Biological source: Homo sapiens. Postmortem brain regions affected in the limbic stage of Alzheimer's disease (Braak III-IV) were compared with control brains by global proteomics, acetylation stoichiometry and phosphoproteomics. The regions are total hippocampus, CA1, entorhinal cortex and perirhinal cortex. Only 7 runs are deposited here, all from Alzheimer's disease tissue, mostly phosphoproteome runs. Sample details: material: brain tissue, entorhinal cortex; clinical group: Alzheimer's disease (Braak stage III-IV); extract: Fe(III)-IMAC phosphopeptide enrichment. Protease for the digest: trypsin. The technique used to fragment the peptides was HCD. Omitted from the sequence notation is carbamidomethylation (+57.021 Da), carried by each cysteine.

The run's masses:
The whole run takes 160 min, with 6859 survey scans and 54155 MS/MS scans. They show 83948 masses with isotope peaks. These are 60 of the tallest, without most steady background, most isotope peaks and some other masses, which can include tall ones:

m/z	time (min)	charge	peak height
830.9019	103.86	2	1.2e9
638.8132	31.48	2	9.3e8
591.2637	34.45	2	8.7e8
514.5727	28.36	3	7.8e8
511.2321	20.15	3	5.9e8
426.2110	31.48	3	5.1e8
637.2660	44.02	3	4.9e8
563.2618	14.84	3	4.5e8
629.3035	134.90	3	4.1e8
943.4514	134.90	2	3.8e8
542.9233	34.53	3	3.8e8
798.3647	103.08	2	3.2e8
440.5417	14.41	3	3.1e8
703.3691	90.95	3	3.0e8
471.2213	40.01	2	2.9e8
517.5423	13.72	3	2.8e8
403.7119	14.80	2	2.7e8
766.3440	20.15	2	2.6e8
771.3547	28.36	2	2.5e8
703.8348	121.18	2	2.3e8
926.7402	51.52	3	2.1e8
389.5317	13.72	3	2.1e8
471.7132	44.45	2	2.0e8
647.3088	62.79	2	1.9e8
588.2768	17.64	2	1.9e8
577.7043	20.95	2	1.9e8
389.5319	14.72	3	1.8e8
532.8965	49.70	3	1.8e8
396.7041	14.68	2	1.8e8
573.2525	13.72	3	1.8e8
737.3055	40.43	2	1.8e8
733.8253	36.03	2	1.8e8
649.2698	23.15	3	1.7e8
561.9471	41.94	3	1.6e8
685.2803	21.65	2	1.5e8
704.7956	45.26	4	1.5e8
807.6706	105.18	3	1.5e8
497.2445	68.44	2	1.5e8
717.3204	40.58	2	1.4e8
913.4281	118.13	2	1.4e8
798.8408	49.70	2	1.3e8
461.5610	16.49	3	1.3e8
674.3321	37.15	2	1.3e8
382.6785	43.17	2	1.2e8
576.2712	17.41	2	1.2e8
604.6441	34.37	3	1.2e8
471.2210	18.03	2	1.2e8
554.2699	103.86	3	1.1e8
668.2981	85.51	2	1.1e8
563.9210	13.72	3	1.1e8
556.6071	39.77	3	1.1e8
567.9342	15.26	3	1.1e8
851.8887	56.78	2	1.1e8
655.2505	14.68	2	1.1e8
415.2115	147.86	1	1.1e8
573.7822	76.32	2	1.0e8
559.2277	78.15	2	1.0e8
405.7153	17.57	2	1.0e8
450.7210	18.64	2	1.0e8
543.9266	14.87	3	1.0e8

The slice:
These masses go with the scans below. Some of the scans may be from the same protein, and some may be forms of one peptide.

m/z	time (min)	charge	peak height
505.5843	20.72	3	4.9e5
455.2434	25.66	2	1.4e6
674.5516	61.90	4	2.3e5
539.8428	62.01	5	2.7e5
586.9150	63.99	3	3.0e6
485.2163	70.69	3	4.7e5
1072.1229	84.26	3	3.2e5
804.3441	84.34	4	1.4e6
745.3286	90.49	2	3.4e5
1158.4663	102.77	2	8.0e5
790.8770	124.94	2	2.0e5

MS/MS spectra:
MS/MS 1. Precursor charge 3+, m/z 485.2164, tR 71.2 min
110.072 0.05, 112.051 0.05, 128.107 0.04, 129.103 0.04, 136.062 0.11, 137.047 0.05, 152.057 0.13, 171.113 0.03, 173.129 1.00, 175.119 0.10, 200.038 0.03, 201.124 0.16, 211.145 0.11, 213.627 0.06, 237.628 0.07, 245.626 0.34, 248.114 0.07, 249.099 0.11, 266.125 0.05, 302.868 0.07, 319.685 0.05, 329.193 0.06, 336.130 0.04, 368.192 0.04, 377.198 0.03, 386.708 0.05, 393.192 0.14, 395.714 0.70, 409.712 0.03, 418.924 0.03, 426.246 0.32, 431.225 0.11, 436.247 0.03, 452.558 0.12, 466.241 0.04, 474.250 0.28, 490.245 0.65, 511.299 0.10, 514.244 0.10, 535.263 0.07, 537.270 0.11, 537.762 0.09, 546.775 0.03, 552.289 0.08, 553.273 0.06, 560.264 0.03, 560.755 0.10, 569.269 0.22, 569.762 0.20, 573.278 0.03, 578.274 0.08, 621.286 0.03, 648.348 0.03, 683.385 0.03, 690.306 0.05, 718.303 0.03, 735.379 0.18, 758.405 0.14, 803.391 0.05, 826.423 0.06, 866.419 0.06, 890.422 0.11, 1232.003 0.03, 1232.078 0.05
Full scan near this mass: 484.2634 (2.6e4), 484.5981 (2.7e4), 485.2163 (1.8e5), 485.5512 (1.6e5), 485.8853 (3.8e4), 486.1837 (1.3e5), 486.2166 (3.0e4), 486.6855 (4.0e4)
Shortlist: {"SIQHSIS(ph)MPAM(ox)R": 0.99}
Fragment ions: y1 at 175.119 | y3 at 393.192 | y4 at 490.245 | y4^2 at 245.626 | y5 at 621.286 | b2 at 201.124 | b4 at 466.241 | b5 at 553.273 | y3-CH4SO at 329.193 | y4-CH4SO at 426.246 | y4-CH4SO^2 at 213.627 | y6-H3PO4 at 690.306 | y7-H3PO4 at 803.391 | y8-H3PO4 at 890.422 | y9-H3PO4^2 at 514.244 | y10-H3PO4^2 at 578.274 | b5-H2O at 535.263 | b6-H2O at 648.348 | b7-H3PO4 at 735.379 | b7-H3PO4^2 at 368.192 | b8-H3PO4 at 866.419 | a2 at 173.129 | parent-H3PO4^3 at 452.558 | internal QH at 266.125 | H immonium at 110.072

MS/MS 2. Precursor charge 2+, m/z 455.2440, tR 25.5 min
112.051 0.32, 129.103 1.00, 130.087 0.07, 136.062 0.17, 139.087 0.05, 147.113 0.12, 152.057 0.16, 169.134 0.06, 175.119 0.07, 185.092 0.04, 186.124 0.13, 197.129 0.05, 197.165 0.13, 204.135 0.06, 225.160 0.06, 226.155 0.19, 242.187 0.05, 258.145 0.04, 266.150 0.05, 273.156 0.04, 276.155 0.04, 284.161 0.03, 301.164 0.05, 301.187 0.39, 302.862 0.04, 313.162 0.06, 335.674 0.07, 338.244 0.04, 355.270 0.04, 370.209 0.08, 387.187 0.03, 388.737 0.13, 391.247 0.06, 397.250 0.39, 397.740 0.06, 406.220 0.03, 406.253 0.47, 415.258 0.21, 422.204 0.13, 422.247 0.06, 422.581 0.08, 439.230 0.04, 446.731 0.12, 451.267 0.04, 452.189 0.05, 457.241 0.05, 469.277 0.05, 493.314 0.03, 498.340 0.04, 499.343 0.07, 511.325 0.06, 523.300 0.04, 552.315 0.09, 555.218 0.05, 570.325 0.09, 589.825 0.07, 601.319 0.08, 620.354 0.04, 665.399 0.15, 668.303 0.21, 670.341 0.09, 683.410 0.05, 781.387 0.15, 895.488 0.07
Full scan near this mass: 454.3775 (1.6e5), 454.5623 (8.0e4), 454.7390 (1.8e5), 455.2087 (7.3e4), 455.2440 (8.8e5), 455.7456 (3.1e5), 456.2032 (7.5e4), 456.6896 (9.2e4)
Shortlist: {"KLLSS(ph)PGK": 0.90, "KLLS(ph)SPGK": 0.10}
Fragment ions for the first candidate: y1 at 147.113 | y2 at 204.135 | y3 at 301.187 | y5 at 555.218 | y6 at 668.303 | y7 at 781.387 | b2 at 242.187 | b3 at 355.270 | y1-H2O at 129.103 | y1-NH3 at 130.087 | y2-H2O at 186.124 | y3-NH3 at 284.161 | y4-H3PO4 at 370.209 | y5-H3PO4 at 457.241 | y6-H3PO4 at 570.325 | y7-H3PO4 at 683.410 | b2-NH3 at 225.160 | b3-NH3 at 338.244 | b5-H3PO4 at 511.325 | b7-H3PO4 at 665.399 | parent-H3PO4^2 at 406.253 | parent-NH3^2 at 446.731

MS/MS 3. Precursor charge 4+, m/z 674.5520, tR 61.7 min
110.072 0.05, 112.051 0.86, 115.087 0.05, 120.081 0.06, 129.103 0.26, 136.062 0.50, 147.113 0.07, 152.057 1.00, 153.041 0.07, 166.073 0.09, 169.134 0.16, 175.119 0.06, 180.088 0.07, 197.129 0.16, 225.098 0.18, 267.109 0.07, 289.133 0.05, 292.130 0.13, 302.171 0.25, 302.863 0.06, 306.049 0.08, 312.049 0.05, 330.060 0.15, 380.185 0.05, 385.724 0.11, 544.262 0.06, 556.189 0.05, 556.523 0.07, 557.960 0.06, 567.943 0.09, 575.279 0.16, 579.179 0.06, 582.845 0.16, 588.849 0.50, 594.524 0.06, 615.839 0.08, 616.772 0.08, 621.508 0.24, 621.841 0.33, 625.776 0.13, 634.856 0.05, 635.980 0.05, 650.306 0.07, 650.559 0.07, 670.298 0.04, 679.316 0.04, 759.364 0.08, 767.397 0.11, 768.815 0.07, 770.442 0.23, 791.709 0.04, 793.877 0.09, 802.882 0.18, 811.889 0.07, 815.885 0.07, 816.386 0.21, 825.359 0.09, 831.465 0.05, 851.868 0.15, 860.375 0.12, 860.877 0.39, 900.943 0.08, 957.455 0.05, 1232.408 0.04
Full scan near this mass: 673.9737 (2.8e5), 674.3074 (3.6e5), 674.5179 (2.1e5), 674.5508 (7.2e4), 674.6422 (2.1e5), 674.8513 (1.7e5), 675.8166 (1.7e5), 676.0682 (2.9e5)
Shortlist: {"SHS(ph)DSDLSDHHEPICKPGLELNK": 0.25, "SHSDS(ph)DLSDHHEPICKPGLELNK": 0.20, "SHSDSDLS(ph)DHHEPICKPGLELNK": 0.10}
Fragment ions for the first candidate: y1 at 147.113 | y7 at 770.442 | y7^2 at 385.724 | y11^2 at 634.856 | y14^3 at 557.960 | b2 at 225.098 | y1-H2O at 129.103 | parent-NH3^4 at 670.298 | H immonium at 110.072

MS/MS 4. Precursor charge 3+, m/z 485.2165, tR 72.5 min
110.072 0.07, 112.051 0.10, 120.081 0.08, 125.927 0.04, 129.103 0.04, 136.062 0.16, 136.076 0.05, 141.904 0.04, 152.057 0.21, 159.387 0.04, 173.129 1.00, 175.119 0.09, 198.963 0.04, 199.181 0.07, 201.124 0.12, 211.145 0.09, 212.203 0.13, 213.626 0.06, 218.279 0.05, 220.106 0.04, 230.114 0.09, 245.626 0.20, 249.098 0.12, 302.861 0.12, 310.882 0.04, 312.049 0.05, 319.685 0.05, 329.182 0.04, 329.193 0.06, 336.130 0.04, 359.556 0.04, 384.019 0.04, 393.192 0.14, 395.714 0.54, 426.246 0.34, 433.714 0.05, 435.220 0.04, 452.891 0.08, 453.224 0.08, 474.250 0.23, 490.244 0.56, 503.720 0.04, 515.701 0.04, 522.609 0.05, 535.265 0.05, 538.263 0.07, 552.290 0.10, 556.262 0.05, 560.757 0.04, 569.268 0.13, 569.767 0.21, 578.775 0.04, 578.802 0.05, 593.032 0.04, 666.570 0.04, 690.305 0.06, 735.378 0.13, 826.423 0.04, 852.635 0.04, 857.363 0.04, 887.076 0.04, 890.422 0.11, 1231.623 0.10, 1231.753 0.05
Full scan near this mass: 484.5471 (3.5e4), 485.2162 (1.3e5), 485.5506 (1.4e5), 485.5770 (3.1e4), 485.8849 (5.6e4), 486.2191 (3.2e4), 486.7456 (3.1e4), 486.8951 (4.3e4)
The same precursor as scan 1. The peaks in common include scan 1's b2, y1, y3, y4 and y4^2.
Shortlist: {"SIQHSIS(ph)MPAM(ox)R": 0.75, "SIQHS(ph)ISMPAM(ox)R": 0.25}
Fragment ions for the first candidate: y1 at 175.119 | y3 at 393.192 | y4 at 490.244 | y4^2 at 245.626 | b2 at 201.124 | b3 at 329.182 | y3-CH4SO at 329.193 | y4-CH4SO at 426.246 | y4-CH4SO^2 at 213.626 | y6-H3PO4 at 690.305 | y8-H3PO4 at 890.422 | b5-H2O at 535.265 | b7-H3PO4 at 735.378 | b8-H3PO4^2 at 433.714 | a2 at 173.129 | H immonium at 110.072

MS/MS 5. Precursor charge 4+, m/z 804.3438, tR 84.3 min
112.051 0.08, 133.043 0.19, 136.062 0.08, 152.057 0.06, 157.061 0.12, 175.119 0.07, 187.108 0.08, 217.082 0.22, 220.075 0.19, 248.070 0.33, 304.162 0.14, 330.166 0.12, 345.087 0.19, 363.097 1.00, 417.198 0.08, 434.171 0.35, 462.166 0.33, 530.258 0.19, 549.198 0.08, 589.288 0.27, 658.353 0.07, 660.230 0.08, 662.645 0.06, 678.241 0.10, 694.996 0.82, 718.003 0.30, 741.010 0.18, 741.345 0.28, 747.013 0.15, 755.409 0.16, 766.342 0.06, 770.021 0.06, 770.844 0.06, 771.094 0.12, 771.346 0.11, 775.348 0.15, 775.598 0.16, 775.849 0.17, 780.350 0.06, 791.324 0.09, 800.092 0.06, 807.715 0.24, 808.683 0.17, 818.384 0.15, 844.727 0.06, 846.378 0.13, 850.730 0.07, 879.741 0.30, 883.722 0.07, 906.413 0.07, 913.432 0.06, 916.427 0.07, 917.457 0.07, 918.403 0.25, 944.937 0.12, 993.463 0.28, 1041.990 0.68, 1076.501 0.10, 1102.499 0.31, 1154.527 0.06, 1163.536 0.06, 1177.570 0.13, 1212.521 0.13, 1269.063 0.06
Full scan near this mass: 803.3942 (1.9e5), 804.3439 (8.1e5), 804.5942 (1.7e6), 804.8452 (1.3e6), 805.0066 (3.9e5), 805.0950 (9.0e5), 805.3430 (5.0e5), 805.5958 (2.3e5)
Shortlist: {"CSDVSELSSS(ph)PPGPYHQEPYVCKPEER": 0.95}
Fragment ions: y1 at 175.119 | y2 at 304.162 | y4 at 530.258 | y5 at 658.353 | y6 at 818.384 | y7 at 917.457 | y9 at 1177.570 | y9^2 at 589.288 | y14^2 at 916.427 | y15^2 at 944.937 | y16^2 at 993.463 | y16^3 at 662.645 | y17^2 at 1041.990 | y17^3 at 694.996 | y20^2 at 1212.521 | y20^3 at 808.683 | y21^2 at 1269.063 | y21^3 at 846.378 | y23^3 at 918.403 | b2 at 248.070 | b3 at 363.097 | b4 at 462.166 | b5 at 549.198 | b6 at 678.241 | b7 at 791.324 | y18-H3PO4^2 at 1076.501 | y20-H3PO4^2 at 1163.536 | b3-H2O at 345.087 | b6-H2O at 660.230 | a1 at 133.043 | a2 at 220.075 | a4 at 434.171 | parent-NH3^4 at 800.092 | internal VS at 187.108 | internal SE at 217.082 | internal SEL at 330.166 | internal SELS at 417.198

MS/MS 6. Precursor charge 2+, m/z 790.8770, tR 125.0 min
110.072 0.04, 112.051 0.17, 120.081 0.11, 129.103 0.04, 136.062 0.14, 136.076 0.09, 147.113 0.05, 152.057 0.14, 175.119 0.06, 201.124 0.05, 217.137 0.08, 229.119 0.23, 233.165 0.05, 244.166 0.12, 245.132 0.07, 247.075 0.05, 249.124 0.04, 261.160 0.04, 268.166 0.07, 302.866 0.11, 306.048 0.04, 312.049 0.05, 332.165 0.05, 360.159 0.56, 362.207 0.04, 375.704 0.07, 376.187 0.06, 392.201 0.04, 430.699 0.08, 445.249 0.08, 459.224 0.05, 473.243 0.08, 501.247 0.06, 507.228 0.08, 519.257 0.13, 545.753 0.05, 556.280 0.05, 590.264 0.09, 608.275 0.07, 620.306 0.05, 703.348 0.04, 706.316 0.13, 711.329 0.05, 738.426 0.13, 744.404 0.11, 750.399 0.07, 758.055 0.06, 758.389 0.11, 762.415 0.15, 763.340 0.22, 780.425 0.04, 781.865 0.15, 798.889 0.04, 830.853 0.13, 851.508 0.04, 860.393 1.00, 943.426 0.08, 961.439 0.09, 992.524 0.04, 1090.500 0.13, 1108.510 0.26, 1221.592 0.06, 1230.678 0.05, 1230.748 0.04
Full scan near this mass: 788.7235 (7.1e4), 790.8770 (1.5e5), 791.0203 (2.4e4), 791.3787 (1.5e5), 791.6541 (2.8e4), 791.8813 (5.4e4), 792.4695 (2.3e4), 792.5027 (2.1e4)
Shortlist: {"IDMIFTPGPPST(ph)PK": 0.65, "IDMIFTPGPPS(ph)TPK": 0.35}
Fragment ions for the first candidate: y1 at 147.113 | y2 at 244.166 | y6 at 706.316 | y7 at 763.340 | y8 at 860.393 | y8^2 at 430.699 | y9 at 961.439 | y10 at 1108.510 | y11 at 1221.592 | b2 at 229.119 | b3 at 360.159 | b4 at 473.243 | b5 at 620.306 | y1-H2O at 129.103 | y8-H3PO4 at 762.415 | y9-H2O at 943.426 | y10-H2O at 1090.500 | y10-H2O^2 at 545.753 | b6-H2O at 703.348 | a2 at 201.124 | a3 at 332.165 | a4 at 445.249 | parent-H2O^2 at 781.865 | internal MI-CO at 217.137 | internal IF-CO at 233.165 | internal MI at 245.132 | internal DM at 247.075 | internal FT at 249.124 | internal IF at 261.160 | internal IFT at 362.207 | internal MIF at 392.201 | internal DMIF at 507.228 | F immonium at 120.081

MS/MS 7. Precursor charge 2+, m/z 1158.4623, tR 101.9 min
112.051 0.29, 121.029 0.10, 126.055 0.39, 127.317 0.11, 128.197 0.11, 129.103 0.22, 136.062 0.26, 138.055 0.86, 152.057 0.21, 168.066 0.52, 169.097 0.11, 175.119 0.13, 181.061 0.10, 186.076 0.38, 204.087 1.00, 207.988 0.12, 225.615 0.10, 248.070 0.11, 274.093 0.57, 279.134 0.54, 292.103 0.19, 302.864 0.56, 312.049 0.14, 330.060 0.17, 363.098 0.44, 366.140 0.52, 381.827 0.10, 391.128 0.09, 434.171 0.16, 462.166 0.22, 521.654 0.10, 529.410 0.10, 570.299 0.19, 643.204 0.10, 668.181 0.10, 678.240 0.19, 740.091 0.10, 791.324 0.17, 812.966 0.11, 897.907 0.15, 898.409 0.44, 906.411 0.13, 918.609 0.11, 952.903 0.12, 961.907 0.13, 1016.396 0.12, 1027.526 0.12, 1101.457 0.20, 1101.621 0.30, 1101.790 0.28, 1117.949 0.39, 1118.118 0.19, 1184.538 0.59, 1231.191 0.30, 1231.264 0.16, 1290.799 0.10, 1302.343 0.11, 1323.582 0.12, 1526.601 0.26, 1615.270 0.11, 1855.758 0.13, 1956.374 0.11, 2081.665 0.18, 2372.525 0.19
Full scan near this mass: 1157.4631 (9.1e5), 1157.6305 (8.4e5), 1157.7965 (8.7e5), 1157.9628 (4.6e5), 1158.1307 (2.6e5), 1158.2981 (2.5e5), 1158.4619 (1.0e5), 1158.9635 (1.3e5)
Relative to scan 5, the neutral mass is about 898.44 Da lighter. Recurring here: scan 5's b2, b3, b4, b6 and b7. Moved by the same mass: scan 5's y9 to 279.134 (y2 here).
Shortlist: {"CSDVSELSSS(ph)PPGPYHQEPY": 0.55, "CSDVSELS(ph)SSPPGPYHQEPY": 0.20, "CSDVSELSS(ph)SPPGPYHQEPY": 0.10}
Fragment ions for the first candidate: y2 at 279.134 | y10 at 1184.538 | b2 at 248.070 | b3 at 363.098 | b4 at 462.166 | b6 at 678.240 | b7 at 791.324 | a4 at 434.171

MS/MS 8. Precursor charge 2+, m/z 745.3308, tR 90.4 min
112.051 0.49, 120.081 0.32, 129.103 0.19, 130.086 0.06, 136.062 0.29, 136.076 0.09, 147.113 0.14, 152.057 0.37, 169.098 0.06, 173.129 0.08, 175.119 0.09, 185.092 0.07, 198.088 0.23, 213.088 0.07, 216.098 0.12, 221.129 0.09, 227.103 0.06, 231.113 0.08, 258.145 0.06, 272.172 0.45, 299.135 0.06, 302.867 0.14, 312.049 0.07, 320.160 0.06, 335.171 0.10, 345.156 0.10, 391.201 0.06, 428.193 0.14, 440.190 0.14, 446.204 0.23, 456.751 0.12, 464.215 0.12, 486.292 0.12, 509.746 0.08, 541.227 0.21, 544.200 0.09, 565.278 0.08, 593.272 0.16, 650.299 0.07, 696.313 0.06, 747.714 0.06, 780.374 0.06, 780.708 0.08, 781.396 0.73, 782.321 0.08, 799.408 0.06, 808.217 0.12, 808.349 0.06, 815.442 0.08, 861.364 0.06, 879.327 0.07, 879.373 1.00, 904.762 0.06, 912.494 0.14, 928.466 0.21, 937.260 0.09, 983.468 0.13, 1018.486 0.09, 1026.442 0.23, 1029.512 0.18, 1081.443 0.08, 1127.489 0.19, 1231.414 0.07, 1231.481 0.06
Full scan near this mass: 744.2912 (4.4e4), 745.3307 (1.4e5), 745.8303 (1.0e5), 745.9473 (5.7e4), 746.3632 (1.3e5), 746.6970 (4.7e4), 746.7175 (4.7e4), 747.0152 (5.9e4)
Shortlist: {"GSAFTFPSQQS(ph)PR": 0.98}
Fragment ions: y1 at 175.119 | y2 at 272.172 | y6 at 782.321 | y7 at 879.373 | y7^2 at 440.190 | y8 at 1026.442 | y9 at 1127.489 | b3 at 216.098 | b5 at 464.215 | y7-H3PO4 at 781.396 | y7-H2O at 861.364 | y7-H3PO4^2 at 391.201 | y8-H3PO4 at 928.466 | y9-H3PO4 at 1029.512 | b3-H2O at 198.088 | b4-H2O at 345.156 | b5-H2O at 446.204 | b6-H2O at 593.272 | internal PS at 185.092 | internal AFT at 320.160 | F immonium at 120.081

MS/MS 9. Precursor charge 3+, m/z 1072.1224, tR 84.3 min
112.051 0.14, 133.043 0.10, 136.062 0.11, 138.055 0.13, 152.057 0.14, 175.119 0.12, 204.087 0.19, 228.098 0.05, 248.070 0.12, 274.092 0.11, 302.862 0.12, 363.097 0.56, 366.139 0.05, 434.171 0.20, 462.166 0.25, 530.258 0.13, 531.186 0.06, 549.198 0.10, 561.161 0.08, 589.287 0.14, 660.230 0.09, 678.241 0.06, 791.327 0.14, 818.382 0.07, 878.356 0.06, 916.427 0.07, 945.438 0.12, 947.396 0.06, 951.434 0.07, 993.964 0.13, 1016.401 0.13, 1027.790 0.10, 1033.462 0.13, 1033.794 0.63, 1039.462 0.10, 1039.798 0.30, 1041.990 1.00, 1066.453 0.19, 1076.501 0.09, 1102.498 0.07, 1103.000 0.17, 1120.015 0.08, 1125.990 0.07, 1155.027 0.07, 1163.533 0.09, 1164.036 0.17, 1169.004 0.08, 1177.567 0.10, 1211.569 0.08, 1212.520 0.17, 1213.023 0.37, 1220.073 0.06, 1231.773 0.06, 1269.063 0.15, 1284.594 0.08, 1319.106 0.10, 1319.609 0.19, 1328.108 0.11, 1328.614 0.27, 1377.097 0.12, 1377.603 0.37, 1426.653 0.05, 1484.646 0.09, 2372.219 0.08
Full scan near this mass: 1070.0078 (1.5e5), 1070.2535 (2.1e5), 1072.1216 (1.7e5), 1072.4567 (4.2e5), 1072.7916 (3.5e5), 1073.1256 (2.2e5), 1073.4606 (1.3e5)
Same neutral mass as scan 5, in a different charge state and at about the same time. Shared peaks include scan 5's y4, y6, y9, y9^2, y14^2, y17^2, y20^2 and y21^2.
Shortlist: {"CSDVSELSSS(ph)PPGPYHQEPYVCKPEER": 0.98}
Fragment ions: y1 at 175.119 | y4 at 530.258 | y6 at 818.382 | y9 at 1177.567 | y9^2 at 589.287 | y14^2 at 916.427 | y17^2 at 1041.990 | y19^2 at 1169.004 | y20^2 at 1212.520 | y21^2 at 1269.063 | y23^2 at 1377.097 | b2 at 248.070 | b3 at 363.097 | b4 at 462.166 | b5 at 549.198 | b6 at 678.241 | b7 at 791.327 | b8 at 878.356 | y18-H3PO4^2 at 1076.501 | y19-H3PO4^2 at 1120.015 | y20-H3PO4^2 at 1163.533 | y21-H3PO4^2 at 1220.073 | y22-H3PO4^2 at 1284.594 | y23-H3PO4^2 at 1328.108 | b5-H2O at 531.186 | b6-H2O at 660.230 | a1 at 133.043 | a4 at 434.171 | parent-H3PO4^3 at 1039.462 | parent-NH3^3 at 1066.453 | parent-H3PO4^3 M+1 at 1039.798 | y20-H3PO4^2 M+1 at 1164.036 | y20^2 M+1 at 1213.023 | y23-H3PO4^2 M+1 at 1328.614 | y23^2 M+1 at 1377.603

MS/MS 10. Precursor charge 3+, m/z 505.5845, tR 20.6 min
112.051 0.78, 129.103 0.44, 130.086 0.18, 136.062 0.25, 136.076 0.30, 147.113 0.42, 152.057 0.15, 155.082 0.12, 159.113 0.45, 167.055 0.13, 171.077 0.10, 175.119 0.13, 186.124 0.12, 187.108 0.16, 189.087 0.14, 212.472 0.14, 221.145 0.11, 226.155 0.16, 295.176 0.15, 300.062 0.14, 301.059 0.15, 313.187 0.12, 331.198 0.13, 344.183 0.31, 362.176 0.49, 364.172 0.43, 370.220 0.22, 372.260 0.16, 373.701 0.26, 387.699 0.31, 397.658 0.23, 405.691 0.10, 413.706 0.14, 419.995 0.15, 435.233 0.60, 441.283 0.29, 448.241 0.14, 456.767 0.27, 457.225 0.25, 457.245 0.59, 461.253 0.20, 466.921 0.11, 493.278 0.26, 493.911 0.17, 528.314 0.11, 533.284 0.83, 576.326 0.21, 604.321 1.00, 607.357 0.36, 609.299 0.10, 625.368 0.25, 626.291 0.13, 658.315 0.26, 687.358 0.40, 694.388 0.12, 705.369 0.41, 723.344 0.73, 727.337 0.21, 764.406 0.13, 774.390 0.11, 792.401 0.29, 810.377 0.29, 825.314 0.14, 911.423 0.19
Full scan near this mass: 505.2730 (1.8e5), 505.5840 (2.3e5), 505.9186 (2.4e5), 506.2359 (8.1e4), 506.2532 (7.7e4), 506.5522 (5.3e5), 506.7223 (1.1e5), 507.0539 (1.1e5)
Shortlist: {"RVGGYATSPSS(ph)PKK": 0.98}
Fragment ions: y1 at 147.113 | y3 at 372.260 | y5 at 626.291 | y6 at 723.344 | y6^2 at 362.176 | y7 at 810.377 | y7^2 at 405.691 | y8 at 911.423 | b4 at 370.220 | b5 at 533.284 | b6 at 604.321 | b7 at 705.369 | b8 at 792.401 | y1-H2O at 129.103 | y1-NH3 at 130.086 | y4-H3PO4 at 441.283 | y4-H3PO4^2 at 221.145 | y5-H3PO4 at 528.314 | y6-H3PO4 at 625.368 | y6-H3PO4^2 at 313.187 | b7-H2O at 687.358 | b7-H2O^2 at 344.183 | b8-H2O at 774.390 | b8-H2O^2 at 387.699 | a6 at 576.326 | a8 at 764.406 | internal TS-H2O at 171.077 | internal TS at 189.087 | internal PK at 226.155 | Y immonium at 136.076

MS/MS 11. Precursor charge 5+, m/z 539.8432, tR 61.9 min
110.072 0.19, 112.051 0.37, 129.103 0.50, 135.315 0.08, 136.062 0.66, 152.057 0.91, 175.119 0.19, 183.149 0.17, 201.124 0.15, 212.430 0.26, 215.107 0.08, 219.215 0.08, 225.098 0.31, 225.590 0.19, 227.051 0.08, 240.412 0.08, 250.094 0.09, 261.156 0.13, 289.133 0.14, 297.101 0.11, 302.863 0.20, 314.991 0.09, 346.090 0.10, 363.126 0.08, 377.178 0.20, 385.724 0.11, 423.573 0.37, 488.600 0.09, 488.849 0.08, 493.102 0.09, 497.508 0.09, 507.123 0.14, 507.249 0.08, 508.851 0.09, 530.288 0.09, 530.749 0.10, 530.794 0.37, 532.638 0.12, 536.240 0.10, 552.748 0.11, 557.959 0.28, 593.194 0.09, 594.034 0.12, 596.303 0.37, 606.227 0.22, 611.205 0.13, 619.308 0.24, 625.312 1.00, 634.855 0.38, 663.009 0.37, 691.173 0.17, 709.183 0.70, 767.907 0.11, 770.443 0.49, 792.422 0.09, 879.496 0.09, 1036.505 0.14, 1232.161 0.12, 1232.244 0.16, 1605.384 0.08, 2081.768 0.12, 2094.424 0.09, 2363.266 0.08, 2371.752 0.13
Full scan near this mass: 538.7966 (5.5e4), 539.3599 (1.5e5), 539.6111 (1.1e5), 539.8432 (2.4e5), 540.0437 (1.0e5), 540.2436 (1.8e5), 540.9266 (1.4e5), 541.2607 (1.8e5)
Shortlist: {"SHS(ph)DSDLSDHHEPICKPGLELNK": 0.90, "S(ph)HSDSDLSDHHEPICKPGLELNK": 0.05}
Fragment ions for the first candidate: y2 at 261.156 | y7 at 770.443 | y7^2 at 385.724 | y11^2 at 634.855 | y11^3 at 423.573 | y13^2 at 767.907 | y14^3 at 557.959 | y15^3 at 596.303 | y16^3 at 625.312 | y17^3 at 663.009 | b2 at 225.098 | b4 at 507.123 | b6 at 709.183 | b13^3 at 508.851 | y1-H2O at 129.103 | b6-H3PO4 at 611.205 | b6-H2O at 691.173 | b6-H2O^2 at 346.090 | parent-H2O^5 at 536.240 | internal LS at 201.124 | internal CK at 289.133 | H immonium at 110.072

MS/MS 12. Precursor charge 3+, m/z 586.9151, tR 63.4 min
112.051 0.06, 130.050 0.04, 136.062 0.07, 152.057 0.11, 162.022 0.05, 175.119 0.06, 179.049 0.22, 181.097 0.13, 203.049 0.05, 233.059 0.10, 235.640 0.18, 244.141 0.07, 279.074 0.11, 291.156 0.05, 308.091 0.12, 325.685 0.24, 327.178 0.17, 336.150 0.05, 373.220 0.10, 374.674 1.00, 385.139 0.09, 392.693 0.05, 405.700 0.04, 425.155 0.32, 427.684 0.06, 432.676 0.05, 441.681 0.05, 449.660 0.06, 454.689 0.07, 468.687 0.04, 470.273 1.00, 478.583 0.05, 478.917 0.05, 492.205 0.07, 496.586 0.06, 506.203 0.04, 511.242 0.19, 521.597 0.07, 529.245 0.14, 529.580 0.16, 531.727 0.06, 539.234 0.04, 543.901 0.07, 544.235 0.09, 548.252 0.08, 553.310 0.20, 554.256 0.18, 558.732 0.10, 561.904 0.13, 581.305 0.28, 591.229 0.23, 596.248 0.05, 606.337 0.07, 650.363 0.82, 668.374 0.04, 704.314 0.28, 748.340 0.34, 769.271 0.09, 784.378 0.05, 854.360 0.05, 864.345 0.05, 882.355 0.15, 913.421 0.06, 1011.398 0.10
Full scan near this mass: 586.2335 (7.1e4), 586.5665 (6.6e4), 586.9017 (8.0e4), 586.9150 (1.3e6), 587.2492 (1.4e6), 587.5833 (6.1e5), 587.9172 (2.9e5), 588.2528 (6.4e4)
Shortlist: not identified

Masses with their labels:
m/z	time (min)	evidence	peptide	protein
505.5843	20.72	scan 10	RVGGYATSPSS(ph)PKK	EML2 (or a close relative)
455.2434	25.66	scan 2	KLLSS(ph)PGK (site uncertain)	SLC4A8
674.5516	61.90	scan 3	SHS(ph)DSDLSDHHEPICKPGLELNK (only a guess)	SSH2, if the peptide is right
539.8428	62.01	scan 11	SHS(ph)DSDLSDHHEPICKPGLELNK (site uncertain)	SSH2
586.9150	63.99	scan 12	unknown	-
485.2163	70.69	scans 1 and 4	SIQHSIS(ph)MPAM(ox)R	TPD52 (or a close relative)
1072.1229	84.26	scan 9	CSDVSELSSS(ph)PPGPYHQEPYVCKPEER	PRKAB1
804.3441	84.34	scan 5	CSDVSELSSS(ph)PPGPYHQEPYVCKPEER	PRKAB1
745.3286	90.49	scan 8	GSAFTFPSQQS(ph)PR	KCNQ3
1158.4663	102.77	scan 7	CSDVSELSSS(ph)PPGPYHQEPY (site uncertain)	PRKAB1
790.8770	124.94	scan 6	IDMIFTPGPPST(ph)PK (site uncertain)	KCNQ3

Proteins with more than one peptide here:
- Scans 5, 7 and 9: 2 peptides of 5'-AMP-activated protein kinase subunit beta-1 (PRKAB1, Q9Y478). These scans cover residues 173-199 of its 270 residues.
- Scans 6 and 8: 2 peptides of Potassium voltage-gated channel subfamily KQT member 3 (KCNQ3, O43525). These scans cover residues 568-581 and 588-600 of its 872 residues.